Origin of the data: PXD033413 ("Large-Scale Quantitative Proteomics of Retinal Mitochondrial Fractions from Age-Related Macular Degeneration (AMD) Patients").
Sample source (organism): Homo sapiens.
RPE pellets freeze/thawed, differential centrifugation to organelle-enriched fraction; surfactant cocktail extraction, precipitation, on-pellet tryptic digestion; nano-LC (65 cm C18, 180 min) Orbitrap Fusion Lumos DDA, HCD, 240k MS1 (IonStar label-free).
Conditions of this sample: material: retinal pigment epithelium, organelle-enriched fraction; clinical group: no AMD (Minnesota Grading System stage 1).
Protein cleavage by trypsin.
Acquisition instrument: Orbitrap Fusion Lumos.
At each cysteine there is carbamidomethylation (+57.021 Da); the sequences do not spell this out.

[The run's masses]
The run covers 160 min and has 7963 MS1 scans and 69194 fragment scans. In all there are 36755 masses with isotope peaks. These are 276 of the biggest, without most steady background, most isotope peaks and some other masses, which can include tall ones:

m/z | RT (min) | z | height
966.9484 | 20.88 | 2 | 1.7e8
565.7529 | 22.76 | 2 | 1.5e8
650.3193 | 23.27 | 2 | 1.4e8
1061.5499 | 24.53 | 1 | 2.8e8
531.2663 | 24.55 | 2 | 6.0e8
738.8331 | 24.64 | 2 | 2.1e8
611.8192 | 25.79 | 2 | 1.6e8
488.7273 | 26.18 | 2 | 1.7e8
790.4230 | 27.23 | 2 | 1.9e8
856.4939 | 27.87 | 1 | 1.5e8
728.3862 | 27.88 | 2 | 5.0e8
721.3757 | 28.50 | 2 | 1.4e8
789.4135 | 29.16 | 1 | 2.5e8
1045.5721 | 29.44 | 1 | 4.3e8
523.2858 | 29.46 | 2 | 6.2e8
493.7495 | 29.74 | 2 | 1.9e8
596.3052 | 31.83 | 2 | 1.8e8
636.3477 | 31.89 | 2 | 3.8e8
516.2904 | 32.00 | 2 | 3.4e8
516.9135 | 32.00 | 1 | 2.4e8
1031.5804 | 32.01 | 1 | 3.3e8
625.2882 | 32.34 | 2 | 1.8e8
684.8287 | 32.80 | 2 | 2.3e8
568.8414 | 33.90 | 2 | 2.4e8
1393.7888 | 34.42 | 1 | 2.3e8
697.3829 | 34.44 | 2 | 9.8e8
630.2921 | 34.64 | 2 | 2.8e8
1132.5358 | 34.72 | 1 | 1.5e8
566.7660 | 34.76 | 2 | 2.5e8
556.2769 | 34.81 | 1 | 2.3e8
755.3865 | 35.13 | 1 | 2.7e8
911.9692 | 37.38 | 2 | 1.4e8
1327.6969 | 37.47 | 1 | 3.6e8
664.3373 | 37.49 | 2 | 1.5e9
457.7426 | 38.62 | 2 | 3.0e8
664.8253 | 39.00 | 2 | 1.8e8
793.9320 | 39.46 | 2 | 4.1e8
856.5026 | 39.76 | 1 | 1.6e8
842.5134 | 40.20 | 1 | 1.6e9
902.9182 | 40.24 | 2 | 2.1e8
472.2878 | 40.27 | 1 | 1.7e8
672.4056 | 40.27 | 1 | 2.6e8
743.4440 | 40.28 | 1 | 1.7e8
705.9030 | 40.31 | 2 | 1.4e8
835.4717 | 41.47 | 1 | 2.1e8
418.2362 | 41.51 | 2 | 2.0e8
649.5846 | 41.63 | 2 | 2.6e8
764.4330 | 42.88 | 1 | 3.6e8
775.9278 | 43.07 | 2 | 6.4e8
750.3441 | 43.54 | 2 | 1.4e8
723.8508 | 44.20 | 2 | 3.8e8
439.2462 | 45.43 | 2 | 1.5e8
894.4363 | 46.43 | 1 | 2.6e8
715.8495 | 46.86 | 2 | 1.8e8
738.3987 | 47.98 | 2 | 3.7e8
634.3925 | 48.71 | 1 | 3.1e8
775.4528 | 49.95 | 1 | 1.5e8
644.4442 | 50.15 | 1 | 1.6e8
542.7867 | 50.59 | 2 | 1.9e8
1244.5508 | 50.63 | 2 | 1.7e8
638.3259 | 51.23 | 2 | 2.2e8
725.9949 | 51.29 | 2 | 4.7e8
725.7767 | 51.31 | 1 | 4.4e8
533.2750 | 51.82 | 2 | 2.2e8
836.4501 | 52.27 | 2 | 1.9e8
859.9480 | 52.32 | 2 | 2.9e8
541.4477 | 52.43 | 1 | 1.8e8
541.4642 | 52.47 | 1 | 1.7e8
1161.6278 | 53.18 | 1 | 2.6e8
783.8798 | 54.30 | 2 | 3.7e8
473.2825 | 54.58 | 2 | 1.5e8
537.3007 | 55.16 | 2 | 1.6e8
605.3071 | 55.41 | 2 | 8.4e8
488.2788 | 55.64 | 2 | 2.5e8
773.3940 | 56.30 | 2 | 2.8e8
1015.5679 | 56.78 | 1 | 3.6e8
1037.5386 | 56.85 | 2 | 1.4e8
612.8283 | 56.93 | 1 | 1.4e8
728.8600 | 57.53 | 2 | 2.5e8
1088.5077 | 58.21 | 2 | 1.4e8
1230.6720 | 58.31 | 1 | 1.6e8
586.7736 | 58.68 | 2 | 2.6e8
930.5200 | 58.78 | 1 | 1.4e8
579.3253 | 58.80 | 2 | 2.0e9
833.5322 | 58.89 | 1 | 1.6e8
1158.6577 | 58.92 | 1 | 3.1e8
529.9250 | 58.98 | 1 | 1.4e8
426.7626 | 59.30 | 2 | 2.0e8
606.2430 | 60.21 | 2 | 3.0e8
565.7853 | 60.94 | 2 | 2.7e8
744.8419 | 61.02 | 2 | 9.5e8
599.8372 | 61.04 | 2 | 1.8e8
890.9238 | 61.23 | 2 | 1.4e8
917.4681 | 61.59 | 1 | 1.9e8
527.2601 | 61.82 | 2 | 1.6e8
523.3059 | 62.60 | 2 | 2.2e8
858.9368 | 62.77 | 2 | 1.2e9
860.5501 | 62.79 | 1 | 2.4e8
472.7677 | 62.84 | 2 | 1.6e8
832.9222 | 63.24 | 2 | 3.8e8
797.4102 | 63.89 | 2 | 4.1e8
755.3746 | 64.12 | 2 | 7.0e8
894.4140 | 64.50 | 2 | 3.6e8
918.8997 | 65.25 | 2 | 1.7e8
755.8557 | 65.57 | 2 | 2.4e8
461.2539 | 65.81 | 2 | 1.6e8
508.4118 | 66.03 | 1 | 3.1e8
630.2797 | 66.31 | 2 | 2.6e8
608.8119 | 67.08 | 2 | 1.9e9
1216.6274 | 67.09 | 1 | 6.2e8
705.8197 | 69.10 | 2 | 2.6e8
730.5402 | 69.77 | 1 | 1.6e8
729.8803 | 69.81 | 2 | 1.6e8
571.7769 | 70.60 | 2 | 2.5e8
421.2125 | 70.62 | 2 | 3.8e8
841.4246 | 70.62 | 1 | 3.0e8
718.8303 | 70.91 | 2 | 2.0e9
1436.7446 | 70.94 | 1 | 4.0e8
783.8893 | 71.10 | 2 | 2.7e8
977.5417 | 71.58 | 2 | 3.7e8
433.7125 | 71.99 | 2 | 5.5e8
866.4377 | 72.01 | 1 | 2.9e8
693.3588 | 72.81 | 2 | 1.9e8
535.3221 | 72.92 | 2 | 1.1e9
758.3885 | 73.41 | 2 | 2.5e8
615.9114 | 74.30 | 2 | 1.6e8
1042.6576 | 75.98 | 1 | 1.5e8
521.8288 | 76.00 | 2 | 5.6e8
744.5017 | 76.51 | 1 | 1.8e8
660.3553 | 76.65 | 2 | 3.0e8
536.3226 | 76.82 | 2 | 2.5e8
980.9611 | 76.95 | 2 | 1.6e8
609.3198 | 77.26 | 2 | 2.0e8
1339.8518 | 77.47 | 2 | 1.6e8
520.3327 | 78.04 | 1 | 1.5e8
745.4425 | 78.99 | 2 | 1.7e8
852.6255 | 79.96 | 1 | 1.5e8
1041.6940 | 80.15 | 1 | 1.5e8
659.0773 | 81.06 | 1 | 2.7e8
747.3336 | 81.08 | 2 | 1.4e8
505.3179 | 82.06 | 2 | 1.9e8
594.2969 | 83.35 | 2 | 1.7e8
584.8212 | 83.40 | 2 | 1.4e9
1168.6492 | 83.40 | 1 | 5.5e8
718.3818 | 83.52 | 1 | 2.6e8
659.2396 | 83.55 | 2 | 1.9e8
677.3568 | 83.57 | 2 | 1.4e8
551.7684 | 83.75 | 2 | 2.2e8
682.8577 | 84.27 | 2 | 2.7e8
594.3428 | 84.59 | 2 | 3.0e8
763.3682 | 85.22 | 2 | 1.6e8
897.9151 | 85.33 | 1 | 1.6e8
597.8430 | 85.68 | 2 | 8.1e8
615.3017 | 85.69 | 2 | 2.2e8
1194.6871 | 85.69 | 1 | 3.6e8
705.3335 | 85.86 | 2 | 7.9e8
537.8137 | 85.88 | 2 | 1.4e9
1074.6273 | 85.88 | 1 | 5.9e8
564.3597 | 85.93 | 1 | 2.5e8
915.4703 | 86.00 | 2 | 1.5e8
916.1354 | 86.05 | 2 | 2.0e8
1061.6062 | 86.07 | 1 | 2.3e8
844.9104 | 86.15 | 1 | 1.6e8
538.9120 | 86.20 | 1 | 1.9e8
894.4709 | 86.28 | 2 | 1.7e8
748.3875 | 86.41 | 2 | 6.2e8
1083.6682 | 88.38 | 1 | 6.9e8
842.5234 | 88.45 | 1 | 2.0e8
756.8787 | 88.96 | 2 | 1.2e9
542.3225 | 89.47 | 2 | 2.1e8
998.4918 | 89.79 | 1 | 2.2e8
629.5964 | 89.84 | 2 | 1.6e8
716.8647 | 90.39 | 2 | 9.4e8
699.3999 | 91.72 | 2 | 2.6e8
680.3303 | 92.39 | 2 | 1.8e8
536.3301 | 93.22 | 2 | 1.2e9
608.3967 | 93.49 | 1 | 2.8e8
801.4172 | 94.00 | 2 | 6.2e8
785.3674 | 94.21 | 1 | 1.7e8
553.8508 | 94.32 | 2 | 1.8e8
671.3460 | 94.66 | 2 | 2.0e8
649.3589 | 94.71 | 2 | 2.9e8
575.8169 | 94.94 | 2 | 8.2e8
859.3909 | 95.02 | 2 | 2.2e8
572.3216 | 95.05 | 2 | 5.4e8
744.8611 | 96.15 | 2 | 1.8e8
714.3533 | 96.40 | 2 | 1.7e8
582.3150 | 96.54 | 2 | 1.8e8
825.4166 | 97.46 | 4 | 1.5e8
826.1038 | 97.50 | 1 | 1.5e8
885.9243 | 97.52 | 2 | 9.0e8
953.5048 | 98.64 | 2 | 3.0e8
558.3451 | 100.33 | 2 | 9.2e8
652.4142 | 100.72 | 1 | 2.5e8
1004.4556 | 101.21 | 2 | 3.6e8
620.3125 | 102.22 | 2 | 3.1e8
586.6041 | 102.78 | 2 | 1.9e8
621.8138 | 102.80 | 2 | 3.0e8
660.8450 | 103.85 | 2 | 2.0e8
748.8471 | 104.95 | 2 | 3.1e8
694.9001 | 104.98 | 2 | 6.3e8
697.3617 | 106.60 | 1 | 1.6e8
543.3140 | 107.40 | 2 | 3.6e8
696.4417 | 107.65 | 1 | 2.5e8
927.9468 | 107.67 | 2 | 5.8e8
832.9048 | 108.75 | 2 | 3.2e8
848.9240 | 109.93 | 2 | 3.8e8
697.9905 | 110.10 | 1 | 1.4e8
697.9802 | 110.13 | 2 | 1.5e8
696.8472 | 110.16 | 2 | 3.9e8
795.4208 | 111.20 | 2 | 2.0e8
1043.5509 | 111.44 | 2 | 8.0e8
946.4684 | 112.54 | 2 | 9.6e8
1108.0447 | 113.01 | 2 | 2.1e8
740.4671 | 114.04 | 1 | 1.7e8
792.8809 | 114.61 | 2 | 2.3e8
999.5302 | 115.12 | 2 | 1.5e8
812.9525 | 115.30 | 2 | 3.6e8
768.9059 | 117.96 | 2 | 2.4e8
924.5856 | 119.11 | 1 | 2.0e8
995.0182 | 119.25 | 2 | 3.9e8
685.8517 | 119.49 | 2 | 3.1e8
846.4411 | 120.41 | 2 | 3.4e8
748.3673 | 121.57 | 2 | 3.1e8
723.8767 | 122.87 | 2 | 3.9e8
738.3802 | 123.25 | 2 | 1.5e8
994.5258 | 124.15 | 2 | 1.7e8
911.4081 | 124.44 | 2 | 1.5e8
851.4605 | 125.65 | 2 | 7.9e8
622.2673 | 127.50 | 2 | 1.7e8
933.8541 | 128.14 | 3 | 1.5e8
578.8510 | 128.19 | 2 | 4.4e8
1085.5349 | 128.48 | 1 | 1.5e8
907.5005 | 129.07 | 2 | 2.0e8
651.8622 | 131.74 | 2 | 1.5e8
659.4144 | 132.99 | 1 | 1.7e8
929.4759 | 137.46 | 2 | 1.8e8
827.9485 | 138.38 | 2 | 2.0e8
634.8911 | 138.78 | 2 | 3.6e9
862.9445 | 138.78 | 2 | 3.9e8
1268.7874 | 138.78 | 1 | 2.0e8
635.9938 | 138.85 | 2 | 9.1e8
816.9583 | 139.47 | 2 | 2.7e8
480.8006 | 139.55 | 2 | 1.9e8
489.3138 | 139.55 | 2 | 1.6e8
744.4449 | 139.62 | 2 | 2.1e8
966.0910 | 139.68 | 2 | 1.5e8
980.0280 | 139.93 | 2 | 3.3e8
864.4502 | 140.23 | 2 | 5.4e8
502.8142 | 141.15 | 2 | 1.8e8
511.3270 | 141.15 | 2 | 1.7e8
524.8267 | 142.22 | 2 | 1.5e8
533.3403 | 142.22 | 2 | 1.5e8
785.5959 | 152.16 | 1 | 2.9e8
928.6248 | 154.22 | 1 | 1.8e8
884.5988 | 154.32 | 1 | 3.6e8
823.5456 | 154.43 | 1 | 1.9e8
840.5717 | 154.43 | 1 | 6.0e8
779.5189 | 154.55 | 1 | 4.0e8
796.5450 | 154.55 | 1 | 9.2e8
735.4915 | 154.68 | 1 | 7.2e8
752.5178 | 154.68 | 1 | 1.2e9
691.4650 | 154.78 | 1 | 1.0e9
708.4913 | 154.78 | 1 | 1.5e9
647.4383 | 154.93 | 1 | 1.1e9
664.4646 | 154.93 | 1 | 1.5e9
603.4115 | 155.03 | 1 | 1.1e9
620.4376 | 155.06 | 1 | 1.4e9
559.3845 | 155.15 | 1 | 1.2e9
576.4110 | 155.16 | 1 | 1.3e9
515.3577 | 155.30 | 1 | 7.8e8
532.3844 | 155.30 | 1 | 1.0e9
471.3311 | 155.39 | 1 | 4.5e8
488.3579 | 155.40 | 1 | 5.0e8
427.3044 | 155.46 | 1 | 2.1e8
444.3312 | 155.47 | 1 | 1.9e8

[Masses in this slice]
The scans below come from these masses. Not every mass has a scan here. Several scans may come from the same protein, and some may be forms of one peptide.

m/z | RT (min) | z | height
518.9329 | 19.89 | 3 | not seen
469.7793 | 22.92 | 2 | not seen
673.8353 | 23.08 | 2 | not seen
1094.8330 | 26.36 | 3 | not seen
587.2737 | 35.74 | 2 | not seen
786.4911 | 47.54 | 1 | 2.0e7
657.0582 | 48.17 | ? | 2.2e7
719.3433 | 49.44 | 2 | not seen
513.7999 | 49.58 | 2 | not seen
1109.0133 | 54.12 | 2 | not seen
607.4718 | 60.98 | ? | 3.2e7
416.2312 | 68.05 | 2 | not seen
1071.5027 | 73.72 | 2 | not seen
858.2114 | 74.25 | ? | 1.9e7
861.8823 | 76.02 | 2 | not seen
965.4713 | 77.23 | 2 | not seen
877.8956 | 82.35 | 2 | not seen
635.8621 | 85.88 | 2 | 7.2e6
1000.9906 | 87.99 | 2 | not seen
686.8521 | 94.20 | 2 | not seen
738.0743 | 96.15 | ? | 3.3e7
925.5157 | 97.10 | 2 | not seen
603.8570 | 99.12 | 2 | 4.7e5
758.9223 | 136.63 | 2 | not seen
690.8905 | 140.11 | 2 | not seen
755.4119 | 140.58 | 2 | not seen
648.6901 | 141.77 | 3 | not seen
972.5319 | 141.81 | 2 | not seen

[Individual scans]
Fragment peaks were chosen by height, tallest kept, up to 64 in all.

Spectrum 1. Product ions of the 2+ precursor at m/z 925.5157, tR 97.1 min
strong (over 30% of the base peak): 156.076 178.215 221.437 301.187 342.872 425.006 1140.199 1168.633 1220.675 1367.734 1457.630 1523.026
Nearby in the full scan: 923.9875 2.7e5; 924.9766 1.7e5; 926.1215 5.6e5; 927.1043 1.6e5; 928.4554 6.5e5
Fragment ions:
y1	156.076
y10	1220.675
y11	1367.734
Ranked matches:
1. LIQQFLTLRPDQQLH, probability 60%

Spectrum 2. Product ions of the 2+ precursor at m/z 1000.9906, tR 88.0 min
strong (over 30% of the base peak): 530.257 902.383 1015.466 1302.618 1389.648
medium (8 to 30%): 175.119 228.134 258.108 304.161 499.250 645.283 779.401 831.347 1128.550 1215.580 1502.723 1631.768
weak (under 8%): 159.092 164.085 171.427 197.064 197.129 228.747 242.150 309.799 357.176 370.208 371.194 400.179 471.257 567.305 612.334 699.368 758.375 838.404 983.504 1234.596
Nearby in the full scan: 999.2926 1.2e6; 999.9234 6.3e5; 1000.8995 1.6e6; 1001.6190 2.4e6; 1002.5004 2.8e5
Fragment ions:
y1	175.119
int(VQ)	228.134
b3	242.150
int(QE)	258.108
y2	304.161
int(VQE)	357.176
b4	370.208
int(QEL)	371.194
a5	471.257
b5	499.250
y4	530.257
b6	612.334
y5	645.283
b7	699.368
y7	831.347
y8	902.383
y9	1015.466
y10	1128.550
y11	1215.580
y12	1302.618
y13	1389.648
y14	1502.723
y15	1631.768
Ranked matches:
1. AAVQELSSSILAGEDPEER, probability 99%

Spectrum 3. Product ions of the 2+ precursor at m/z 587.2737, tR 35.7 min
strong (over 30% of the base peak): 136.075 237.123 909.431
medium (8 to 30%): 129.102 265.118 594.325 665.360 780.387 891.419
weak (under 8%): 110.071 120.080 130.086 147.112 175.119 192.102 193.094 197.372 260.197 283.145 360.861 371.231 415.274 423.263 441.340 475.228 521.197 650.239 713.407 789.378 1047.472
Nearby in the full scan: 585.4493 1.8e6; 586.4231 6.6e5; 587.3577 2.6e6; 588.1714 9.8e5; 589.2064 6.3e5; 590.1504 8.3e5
Fragment ions:
y1-H2O	129.102
y1-NH3	130.086
imm. Y	136.075
y1	147.112
a2	237.123
y2	260.197
b2	265.118
y3	423.263
y5	594.325
y6	665.360
y7	780.387
y8-H2O	891.419
y8	909.431
Ranked matches:
1. TYEDAGNYIK, probability 99%

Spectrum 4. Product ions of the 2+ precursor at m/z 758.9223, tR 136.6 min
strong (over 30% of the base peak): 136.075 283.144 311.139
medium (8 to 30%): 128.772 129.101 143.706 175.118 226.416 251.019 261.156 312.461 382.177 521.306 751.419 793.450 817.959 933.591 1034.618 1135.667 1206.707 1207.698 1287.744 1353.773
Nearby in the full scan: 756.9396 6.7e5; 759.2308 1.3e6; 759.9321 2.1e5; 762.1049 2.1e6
Fragment ions:
y1-H2O	129.101
imm. Y	136.075
y2	261.156
a2	283.144
b2	311.139
b3	382.177
y4	521.306
y8	933.591
y9	1034.618
y10	1135.667
y11	1206.707
y12	1353.773
Ranked matches:
1. YFATTSIVLFLNK, probability 99%

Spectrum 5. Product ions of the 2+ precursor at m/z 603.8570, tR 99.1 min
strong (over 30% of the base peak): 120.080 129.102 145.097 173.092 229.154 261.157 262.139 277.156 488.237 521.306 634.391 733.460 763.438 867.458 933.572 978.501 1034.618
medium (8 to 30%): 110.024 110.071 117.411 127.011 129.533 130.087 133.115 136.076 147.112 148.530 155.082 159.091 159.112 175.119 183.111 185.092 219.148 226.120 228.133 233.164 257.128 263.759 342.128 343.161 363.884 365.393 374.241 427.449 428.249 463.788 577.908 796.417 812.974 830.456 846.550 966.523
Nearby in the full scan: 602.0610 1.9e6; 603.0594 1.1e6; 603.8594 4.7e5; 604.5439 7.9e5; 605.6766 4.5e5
Compared with scan 4, this peptide measures about 310.13 Da lighter. Recurring here: that scan's y2, y4, y8 and y9.
Fragment ions:
imm. F	120.080
y1-H2O	129.102
y1-NH3	130.087
a2	145.097
y1	147.112
b2-H2O	155.082
b2	173.092
y2	261.157
b4-H2O	343.161
y3	374.241
y4	521.306
y5	634.391
y6	733.460
y7	846.550
y8	933.572
y9	1034.618
Ranked matches:
1. ATTSIVLFLNK, probability 99%

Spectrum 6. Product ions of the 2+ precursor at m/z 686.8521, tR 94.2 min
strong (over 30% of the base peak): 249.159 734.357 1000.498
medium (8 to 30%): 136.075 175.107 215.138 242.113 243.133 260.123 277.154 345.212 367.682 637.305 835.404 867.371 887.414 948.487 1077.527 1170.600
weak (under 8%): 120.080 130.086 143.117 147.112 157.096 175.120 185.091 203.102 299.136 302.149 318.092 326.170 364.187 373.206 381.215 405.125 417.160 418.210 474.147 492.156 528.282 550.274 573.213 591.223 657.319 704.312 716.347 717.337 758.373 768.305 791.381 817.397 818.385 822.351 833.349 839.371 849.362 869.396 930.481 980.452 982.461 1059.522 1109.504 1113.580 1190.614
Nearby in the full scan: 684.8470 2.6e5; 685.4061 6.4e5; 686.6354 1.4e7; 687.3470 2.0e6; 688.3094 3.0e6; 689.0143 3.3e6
Fragment ions:
imm. F	120.080
y1-NH3	130.086
y1	147.112
a2	175.107
b2-H2O	185.091
b2	203.102
b3-H2O	242.113
b3	260.123
y2-NH3	277.154
a4	345.212
y3-NH3	364.187
b4	373.206
y3	381.215
y4	528.282
y5	657.319
y6	758.373
y7-H2O	869.396
y7	887.414
y8	1000.498
y9	1113.580
y10	1170.600
Ranked matches:
1. TTGIIETQ(+0.98)FSFK, probability 99%

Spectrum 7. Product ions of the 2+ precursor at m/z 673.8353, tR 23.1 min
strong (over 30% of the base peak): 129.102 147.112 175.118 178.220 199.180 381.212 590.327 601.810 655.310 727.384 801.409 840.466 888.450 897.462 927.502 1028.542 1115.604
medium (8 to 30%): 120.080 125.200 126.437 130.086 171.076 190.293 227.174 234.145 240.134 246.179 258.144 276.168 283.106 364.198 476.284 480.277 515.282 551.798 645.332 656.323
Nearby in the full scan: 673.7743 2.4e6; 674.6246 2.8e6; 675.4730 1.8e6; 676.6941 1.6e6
Fragment ions:
y1	175.118
y6++	364.198
y4	476.284
y5	590.327
y11++	601.810
y12++	645.332
y6	727.384
y7	840.466
y8	927.502
y9	1028.542
Ranked matches:
1. GSSSTSLHNSTIR, probability 99%

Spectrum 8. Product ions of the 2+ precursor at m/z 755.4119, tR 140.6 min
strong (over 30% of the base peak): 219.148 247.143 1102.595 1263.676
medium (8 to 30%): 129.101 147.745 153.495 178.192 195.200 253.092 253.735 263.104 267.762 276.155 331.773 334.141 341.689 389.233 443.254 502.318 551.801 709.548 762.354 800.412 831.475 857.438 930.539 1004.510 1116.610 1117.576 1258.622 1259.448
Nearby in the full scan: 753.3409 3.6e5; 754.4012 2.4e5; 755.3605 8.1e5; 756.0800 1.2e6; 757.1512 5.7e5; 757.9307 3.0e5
Fragment ions:
a2	219.148
b2	247.143
y2	276.155
y3	389.233
y4	502.318
y7	831.475
y8	930.539
y10	1116.610
y11	1263.676
Ranked matches:
1. FVFDAVTDIIIKE, probability 99%

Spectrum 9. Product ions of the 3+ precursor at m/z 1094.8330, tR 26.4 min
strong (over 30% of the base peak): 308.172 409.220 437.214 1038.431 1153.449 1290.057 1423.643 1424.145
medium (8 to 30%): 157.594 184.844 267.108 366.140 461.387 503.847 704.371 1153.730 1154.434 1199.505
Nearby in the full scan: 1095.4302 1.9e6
Fragment ions:
int(HE)	267.108
b3	308.172
a4	409.220
b4	437.214
b7	704.371
y10	1038.431
y11	1153.449
y24++	1290.057
y27++	1423.643
y27++ M+1	1424.145
Ranked matches:
1. VAHEPVAPPEDKESESEAKVDGETASDSESR, probability 60%

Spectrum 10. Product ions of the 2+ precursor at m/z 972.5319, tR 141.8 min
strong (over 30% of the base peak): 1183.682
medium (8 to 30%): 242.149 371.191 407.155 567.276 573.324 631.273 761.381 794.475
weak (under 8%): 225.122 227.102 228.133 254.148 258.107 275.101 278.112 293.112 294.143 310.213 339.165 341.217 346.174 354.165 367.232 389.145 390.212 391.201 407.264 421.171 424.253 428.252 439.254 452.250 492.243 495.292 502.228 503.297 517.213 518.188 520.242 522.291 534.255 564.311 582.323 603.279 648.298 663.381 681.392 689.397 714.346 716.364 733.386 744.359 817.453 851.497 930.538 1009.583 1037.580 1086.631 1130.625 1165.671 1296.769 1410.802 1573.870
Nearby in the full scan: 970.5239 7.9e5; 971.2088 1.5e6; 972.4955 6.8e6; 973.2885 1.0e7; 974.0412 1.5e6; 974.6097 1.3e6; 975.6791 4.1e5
Fragment ions:
b2-NH3	225.122
int(NI)	228.133
b2	242.149
int(PGV)	254.148
int(QE)	258.107
int(EY-H2O)	275.101
int(YN)	278.112
int(EY)	293.112
int(VIQ)	341.217
b3-NH3	354.165
int(IPGV)	367.232
b3	371.191
int(EYN-H2O)	389.145
y3	390.212
int(EYN)	407.155
int(QEY)	421.171
int(VIQS)	428.252
int(PGVIQ)	495.292
y4	503.297
int(EYNI)	520.242
b4	534.255
int(PGVIQS)	582.323
b5-NH3	631.273
b5	648.298
y6	689.397
a6	733.386
b6-NH3	744.359
b6	761.381
y7	817.453
y8	930.538
y10	1086.631
y11-H2O	1165.671
y11	1183.682
y12	1296.769
y13	1410.802
y14	1573.870
Ranked matches:
1. LQEYNIPGVIQSVIGWK, probability 99%

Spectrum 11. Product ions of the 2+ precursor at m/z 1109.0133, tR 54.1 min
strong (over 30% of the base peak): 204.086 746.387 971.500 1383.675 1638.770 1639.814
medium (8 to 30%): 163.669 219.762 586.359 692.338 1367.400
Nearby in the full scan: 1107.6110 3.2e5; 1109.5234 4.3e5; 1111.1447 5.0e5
Fragment ions:
y6	586.359
y16++	692.338
y7	746.387
y10	971.500
y16	1383.675
y19	1638.770
Ranked matches:
1. SSFGAEPSAPGGGGSPGACPALGTK, probability 60%

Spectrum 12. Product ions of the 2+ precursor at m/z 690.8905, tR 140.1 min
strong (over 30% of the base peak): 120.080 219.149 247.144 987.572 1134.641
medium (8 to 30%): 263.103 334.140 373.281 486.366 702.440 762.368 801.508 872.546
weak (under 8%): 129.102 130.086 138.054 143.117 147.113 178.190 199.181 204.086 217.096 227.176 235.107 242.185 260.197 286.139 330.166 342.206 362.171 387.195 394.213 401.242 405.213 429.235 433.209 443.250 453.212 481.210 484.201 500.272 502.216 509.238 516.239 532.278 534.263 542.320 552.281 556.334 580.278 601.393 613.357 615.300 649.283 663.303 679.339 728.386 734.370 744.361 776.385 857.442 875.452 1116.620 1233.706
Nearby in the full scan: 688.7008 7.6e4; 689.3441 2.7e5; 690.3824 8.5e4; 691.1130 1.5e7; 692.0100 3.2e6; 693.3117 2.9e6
Compared with scan 8, the neutral mass is about 129.04 Da lighter. Shared peaks include that scan's b2. Shifted by that mass: scan 8's y2 to 147.113 (y1 here), y3 to 260.197 (y2 here), y4 to 373.281 (y3 here), y7 to 702.440 (y6 here), y8 to 801.508 (y7 here).
Fragment ions:
imm. F	120.080
y1-H2O	129.102
y1-NH3	130.086
y1	147.113
int(II-CO)	199.181
a2	219.149
int(II)	227.176
int(FD-CO)	235.107
y2-H2O	242.185
b2	247.144
y2	260.197
int(FD)	263.103
int(DAV)	286.139
int(TDI)	330.166
int(FDA)	334.140
int(VFD)	362.171
y3	373.281
b3	394.213
int(VTDI)	429.235
int(VFDA)	433.209
int(TDII)	443.250
y4	486.366
b4	509.238
a5	552.281
b5	580.278
y5	601.393
b6	679.339
y6	702.440
y7	801.508
y8	872.546
y9	987.572
y10-H2O	1116.620
y10	1134.641
y11	1233.706
Ranked matches:
1. FVFDAVTDIIIK, probability 99%

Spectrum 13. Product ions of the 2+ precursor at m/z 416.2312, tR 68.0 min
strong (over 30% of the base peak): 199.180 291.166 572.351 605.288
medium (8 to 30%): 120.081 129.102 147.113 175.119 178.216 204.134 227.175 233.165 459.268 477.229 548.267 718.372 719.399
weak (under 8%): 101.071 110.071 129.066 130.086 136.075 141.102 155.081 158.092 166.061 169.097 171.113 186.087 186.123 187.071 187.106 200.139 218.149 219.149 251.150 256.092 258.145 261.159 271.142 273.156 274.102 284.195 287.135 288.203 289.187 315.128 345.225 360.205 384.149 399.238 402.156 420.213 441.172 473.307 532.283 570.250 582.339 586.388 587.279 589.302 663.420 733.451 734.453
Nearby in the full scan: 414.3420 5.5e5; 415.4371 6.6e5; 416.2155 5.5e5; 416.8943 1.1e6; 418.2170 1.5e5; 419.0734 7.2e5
Fragment ions:
int(GA-CO)	101.071
int(GA)	129.066
y1-H2O	129.102
y1-NH3	130.086
y1	147.113
int(LG)	171.113
int(GAG)	186.087
y2-H2O	186.123
int(GE)	187.071
y2-NH3	187.106
a2	199.180
y2	204.134
b2	227.175
int(GES-H2O)	256.092
y3-H2O	273.156
int(GES)	274.102
b3	284.195
y3	291.166
int(GAGE)	315.128
y4	420.213
y5	477.229
y6	548.267
y7-H2O	587.279
y7	605.288
y8	718.372
Ranked matches:
1. LLGAGESGK, probability 99%

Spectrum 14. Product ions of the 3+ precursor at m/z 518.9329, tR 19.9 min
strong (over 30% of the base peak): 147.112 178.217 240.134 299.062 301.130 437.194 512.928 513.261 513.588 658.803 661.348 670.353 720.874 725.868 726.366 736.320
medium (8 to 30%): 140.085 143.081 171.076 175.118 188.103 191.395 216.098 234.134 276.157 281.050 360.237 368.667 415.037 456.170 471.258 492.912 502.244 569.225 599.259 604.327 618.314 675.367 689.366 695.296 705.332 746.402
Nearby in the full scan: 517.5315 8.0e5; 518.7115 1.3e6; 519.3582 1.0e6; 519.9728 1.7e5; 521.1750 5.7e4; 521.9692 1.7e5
Fragment ions:
y1	147.112
a2	188.103
b2	216.098
precursor-H2O+++	512.928
precursor-NH3+++	513.261
y5	604.327
y13-H2O++	661.348
y13++	670.353
y6	675.367
y14++	720.874
y7	746.402
Ranked matches:
1. NTGRPPGEAAEEAKK, probability 90%

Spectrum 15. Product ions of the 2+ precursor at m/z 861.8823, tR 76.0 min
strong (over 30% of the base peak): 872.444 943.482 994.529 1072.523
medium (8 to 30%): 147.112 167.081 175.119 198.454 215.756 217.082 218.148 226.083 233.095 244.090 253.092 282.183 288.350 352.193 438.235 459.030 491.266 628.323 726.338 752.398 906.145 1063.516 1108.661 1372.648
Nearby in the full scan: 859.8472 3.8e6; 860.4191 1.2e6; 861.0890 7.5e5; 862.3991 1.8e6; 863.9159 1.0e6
Fragment ions:
y1	147.112
y2	218.148
int(EN-H2O)	226.083
a2	233.095
int(EN)	244.090
y4	491.266
y5	628.323
int(PFHCLA)	726.338
y7	872.444
y8	943.482
y9	1072.523
Ranked matches:
1. EMENFEAPFHCLAK, probability 99%

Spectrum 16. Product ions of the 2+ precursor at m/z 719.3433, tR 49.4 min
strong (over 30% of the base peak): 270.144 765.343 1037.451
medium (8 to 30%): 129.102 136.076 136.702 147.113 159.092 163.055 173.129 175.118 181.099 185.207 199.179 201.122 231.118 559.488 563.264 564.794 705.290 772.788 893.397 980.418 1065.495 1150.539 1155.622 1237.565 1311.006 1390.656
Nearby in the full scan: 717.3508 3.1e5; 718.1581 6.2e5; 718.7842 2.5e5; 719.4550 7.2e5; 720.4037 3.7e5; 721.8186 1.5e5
Fragment ions:
a2	173.129
y1	175.118
b2	201.122
b3-H2O	270.144
y4	563.264
y6	765.343
y7	893.397
y8	980.418
y9	1037.451
y10	1150.539
y11	1237.565
Ranked matches:
1. ISSLGSQAMQMER, probability 99%

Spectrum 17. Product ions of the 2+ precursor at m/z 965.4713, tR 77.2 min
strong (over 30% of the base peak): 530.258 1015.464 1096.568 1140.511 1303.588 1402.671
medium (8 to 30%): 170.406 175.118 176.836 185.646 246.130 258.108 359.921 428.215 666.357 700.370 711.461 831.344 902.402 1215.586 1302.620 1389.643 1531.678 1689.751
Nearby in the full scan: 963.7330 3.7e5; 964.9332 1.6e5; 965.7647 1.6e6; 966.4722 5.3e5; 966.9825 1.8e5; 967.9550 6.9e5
Against scan 2, the neutral mass is about 71.04 Da lighter. The peaks in common include scan 2's y1, y4, y7, y8, y9, y11, y12 and y13. Shifted by that mass: that scan's b5 to 428.215 (b4 here).
Fragment ions:
y1	175.118
int(QE)	258.108
b4	428.215
y4	530.258
y7	831.344
y8	902.402
y9	1015.464
y11	1215.586
y12	1302.620
y13	1389.643
Ranked matches:
1. AVQELSSSILAGEDPEER, probability 99%

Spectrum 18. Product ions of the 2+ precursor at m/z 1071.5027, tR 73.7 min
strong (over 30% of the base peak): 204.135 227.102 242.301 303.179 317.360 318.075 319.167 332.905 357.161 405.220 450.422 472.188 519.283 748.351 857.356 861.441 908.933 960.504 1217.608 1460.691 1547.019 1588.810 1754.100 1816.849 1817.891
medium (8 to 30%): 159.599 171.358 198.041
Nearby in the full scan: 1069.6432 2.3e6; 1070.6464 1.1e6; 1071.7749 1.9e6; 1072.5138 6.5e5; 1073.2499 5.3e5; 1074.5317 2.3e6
Fragment ions:
y2	204.135
b2	227.102
y3	319.167
int(PMQ)	357.161
b4-H2O	405.220
int(PMQD)	472.188
y5	519.283
y7	748.351
y8	861.441
y16++	908.933
y9	960.504
y11	1217.608
y13	1460.691
y16	1816.849
Ranked matches:
1. EPVPMQDQEQVLNDTVDGK, probability 99%

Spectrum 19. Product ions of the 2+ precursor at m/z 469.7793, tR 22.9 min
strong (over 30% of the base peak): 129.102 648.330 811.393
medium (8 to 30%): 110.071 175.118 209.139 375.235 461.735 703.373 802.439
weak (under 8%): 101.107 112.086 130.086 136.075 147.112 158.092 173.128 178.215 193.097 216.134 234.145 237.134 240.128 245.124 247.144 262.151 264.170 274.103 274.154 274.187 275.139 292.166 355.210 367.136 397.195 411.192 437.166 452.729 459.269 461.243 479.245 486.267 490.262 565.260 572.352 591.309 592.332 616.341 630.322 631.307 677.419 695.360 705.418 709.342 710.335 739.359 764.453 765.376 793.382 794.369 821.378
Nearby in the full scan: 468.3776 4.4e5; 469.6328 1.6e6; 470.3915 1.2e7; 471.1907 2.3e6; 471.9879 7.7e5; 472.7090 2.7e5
Fragment ions:
imm. K	101.107
imm. H	110.071
imm. R-NH3	112.086
y1-H2O	129.102
y1-NH3	130.086
y1	147.112
y2-H2O	216.134
y2	234.145
b4++	240.128
b4-H2O	461.243
b4	479.245
b5	592.332
a6	677.419
b6	705.418
y7-H2O	764.453
Ranked matches:
1. RHNALLSK, probability 90%
Probable co-eluting peptide: KYGTDLSR (2+, m/z 470.25): y1 175.118, y2 262.151, b2 292.166, y3 375.235, y4 490.262, b5 565.260, y5 591.309, y6 648.330, b7 765.376, y7 811.393

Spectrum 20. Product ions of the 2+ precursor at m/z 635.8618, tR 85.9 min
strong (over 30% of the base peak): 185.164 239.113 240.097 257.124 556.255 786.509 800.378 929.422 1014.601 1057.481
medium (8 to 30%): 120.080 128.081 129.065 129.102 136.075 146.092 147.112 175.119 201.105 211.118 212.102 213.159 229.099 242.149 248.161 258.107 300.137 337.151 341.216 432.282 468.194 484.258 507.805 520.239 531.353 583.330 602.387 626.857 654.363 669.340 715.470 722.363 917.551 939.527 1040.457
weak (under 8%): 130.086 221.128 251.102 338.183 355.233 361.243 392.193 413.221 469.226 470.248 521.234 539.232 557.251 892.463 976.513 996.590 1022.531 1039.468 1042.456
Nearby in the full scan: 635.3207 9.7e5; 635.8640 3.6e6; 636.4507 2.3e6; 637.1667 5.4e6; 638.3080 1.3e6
Fragment ions:
y1-H2O	129.102
y1-NH3	130.086
y1	147.112
int(PM-CO)	201.105
int(PM)	229.099
b2-H2O	239.113
b2-NH3	240.097
int(AVA)	242.149
y2	248.161
b2	257.124
int(PMA)	300.137
b3-NH3	337.151
int(ALAV)	355.233
y3	361.243
int(PMAL)	413.221
y4	432.282
b4-NH3	468.194
int(PMALA)	484.258
y10++	507.805
y5	531.353
b5-NH3	539.232
b5	556.255
int(PMALAV)	583.330
y6	602.387
precursor-H2O++	626.857
b6	669.340
y7	715.470
b7-H2O	722.363
y8	786.509
b9-H2O	892.463
y9	917.551
y10-H2O	996.590
y10	1014.601
Ranked matches:
1. QQPMALAVALTK, probability 99%
Probable co-eluting peptide: VLQEMLSMYR (2+, m/z 635.32): y1 175.119, b2 213.159, y2 338.183, b3 341.216, y3 469.226, y6 800.378, y7 929.422, y8 1057.481

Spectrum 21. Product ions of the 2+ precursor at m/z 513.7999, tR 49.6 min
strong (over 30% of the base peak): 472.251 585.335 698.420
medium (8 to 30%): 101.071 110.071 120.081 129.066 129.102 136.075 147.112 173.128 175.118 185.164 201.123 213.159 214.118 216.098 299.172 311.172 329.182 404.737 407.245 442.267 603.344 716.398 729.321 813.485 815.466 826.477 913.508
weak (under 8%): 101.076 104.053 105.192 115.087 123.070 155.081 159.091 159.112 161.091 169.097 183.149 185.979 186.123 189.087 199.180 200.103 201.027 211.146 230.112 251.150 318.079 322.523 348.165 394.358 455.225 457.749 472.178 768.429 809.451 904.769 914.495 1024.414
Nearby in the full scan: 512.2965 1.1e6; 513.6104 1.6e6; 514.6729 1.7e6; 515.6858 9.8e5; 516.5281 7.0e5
Fragment ions:
imm. Q	101.071
int(PA)	169.097
a2	173.128
y1	175.118
int(LP-CO)	183.149
b2	201.123
int(LP)	211.146
int(SQ)	216.098
b3-H2O	311.172
b3	329.182
y7-H2O++	404.737
b4	442.267
y4-NH3	455.225
y4	472.251
y5	585.335
y6	698.420
y7-NH3	809.451
y7	826.477
y8	913.508
Ranked matches:
1. LSQLLPAER, probability 99%

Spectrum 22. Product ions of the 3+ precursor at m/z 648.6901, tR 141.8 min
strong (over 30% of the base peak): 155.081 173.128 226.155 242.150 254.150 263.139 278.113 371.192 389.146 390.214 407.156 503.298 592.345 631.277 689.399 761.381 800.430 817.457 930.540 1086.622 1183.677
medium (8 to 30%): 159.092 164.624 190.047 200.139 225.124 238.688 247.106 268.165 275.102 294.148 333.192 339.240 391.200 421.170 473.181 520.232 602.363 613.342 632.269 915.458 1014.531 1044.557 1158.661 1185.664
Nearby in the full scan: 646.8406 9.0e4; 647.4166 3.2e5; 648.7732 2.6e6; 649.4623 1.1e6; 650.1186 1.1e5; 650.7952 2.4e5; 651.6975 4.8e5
The same neutral mass as scan 10, at another charge and at about the same time. Recurring here: scan 10's b6, y3, y4, y6, y7, y8, y10 and y11.
Fragment ions:
int(PG)	155.081
imm. W	159.092
b2-NH3	225.124
b2	242.150
int(PGV)	254.150
int(IPG)	268.165
int(YN)	278.113
y2	333.192
b3	371.192
int(EYN-H2O)	389.146
y3	390.214
int(YNI)	391.200
int(EYN)	407.156
int(QEY)	421.170
y4	503.298
y11++	592.345
y5	602.363
b5-NH3	631.277
y6	689.399
b6	761.381
y7-NH3	800.430
y7	817.457
b8	915.458
y8	930.540
b9	1014.531
y10	1086.622
y11	1183.677
Ranked matches:
1. LQEYNIPGVIQSVIGWK, probability 99%

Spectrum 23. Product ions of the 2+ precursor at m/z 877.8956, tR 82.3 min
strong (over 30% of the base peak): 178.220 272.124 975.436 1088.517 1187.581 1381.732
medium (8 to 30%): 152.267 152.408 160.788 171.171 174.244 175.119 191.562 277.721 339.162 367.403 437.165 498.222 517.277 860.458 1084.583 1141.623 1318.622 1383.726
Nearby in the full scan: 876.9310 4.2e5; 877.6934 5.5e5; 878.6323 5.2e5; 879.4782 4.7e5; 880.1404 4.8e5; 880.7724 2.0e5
Fragment ions:
y1	175.119
b4	437.165
y4	517.277
y8	975.436
y9	1088.517
y10	1187.581
y11	1318.622
Ranked matches:
1. SAYDMVLVEDDEVNR, probability 90%

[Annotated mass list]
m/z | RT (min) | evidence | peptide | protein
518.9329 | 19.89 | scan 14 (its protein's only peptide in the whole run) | NTGRPPGEAAEEAKK | HECA (rests on one peptide)
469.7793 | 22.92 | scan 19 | RHNALLSK | TMEM192
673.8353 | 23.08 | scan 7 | GSSSTSLHNSTIR | SLC24A1
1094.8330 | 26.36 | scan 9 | VAHEPVAPPEDKESESEAKVDGETASDSESR (uncertain) | CDS2, if the peptide is right
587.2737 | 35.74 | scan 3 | TYEDAGNYIK | GNAT1
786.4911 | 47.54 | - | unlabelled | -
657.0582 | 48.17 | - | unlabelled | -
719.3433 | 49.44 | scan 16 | ISSLGSQAMQMER | BCR
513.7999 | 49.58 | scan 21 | LSQLLPAER | SNX15
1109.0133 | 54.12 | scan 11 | SSFGAEPSAPGGGGSPGACPALGTK (uncertain) | RTN3, if the peptide is right
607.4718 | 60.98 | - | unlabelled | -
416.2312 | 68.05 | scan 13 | LLGAGESGK | GNAT1 (or a close relative)
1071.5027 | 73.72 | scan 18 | EPVPMQDQEQVLNDTVDGK | RASA1
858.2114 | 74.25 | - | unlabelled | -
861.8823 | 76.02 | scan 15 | EMENFEAPFHCLAK | IFT27
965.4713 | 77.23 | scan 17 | AVQELSSSILAGEDPEER | PSEN1
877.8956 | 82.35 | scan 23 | SAYDMVLVEDDEVNR | GNAT1 (or a close relative)
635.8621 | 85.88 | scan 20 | QQPMALAVALTK | GAA
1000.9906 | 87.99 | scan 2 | AAVQELSSSILAGEDPEER | PSEN1
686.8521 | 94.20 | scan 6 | TTGIIETQ(+0.98)FSFK | GNAT1 (or a close relative)
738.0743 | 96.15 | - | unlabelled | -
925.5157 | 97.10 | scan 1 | LIQQFLTLRPDQQLH (uncertain) | CDS2, if the peptide is right
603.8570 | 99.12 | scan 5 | ATTSIVLFLNK | GNAT1
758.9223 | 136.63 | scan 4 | YFATTSIVLFLNK | GNAT1
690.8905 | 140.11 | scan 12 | FVFDAVTDIIIK | GNAT1 (or a close relative)
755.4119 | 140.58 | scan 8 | FVFDAVTDIIIKE | GNAT1 (or a close relative)
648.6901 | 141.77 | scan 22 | LQEYNIPGVIQSVIGWK | CDS2
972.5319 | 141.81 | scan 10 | LQEYNIPGVIQSVIGWK | CDS2

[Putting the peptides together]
- Scans 2 and 17: 2 peptides of Presenilin-1 (PSEN1, P49768). These scans cover residues 359-377 of its 467 residues.
- Scans 3, 4, 5, 6, 8, 12, 13 and 23: 8 peptides of Guanine nucleotide-binding protein G(t) subunit alpha-1 (GNAT1, P11488). These scans cover residues 34-42, 177-188, 224-238, 254-266, 291-300 and 330-342 of its 350 residues. 5 of the peptides could also come from a close relative.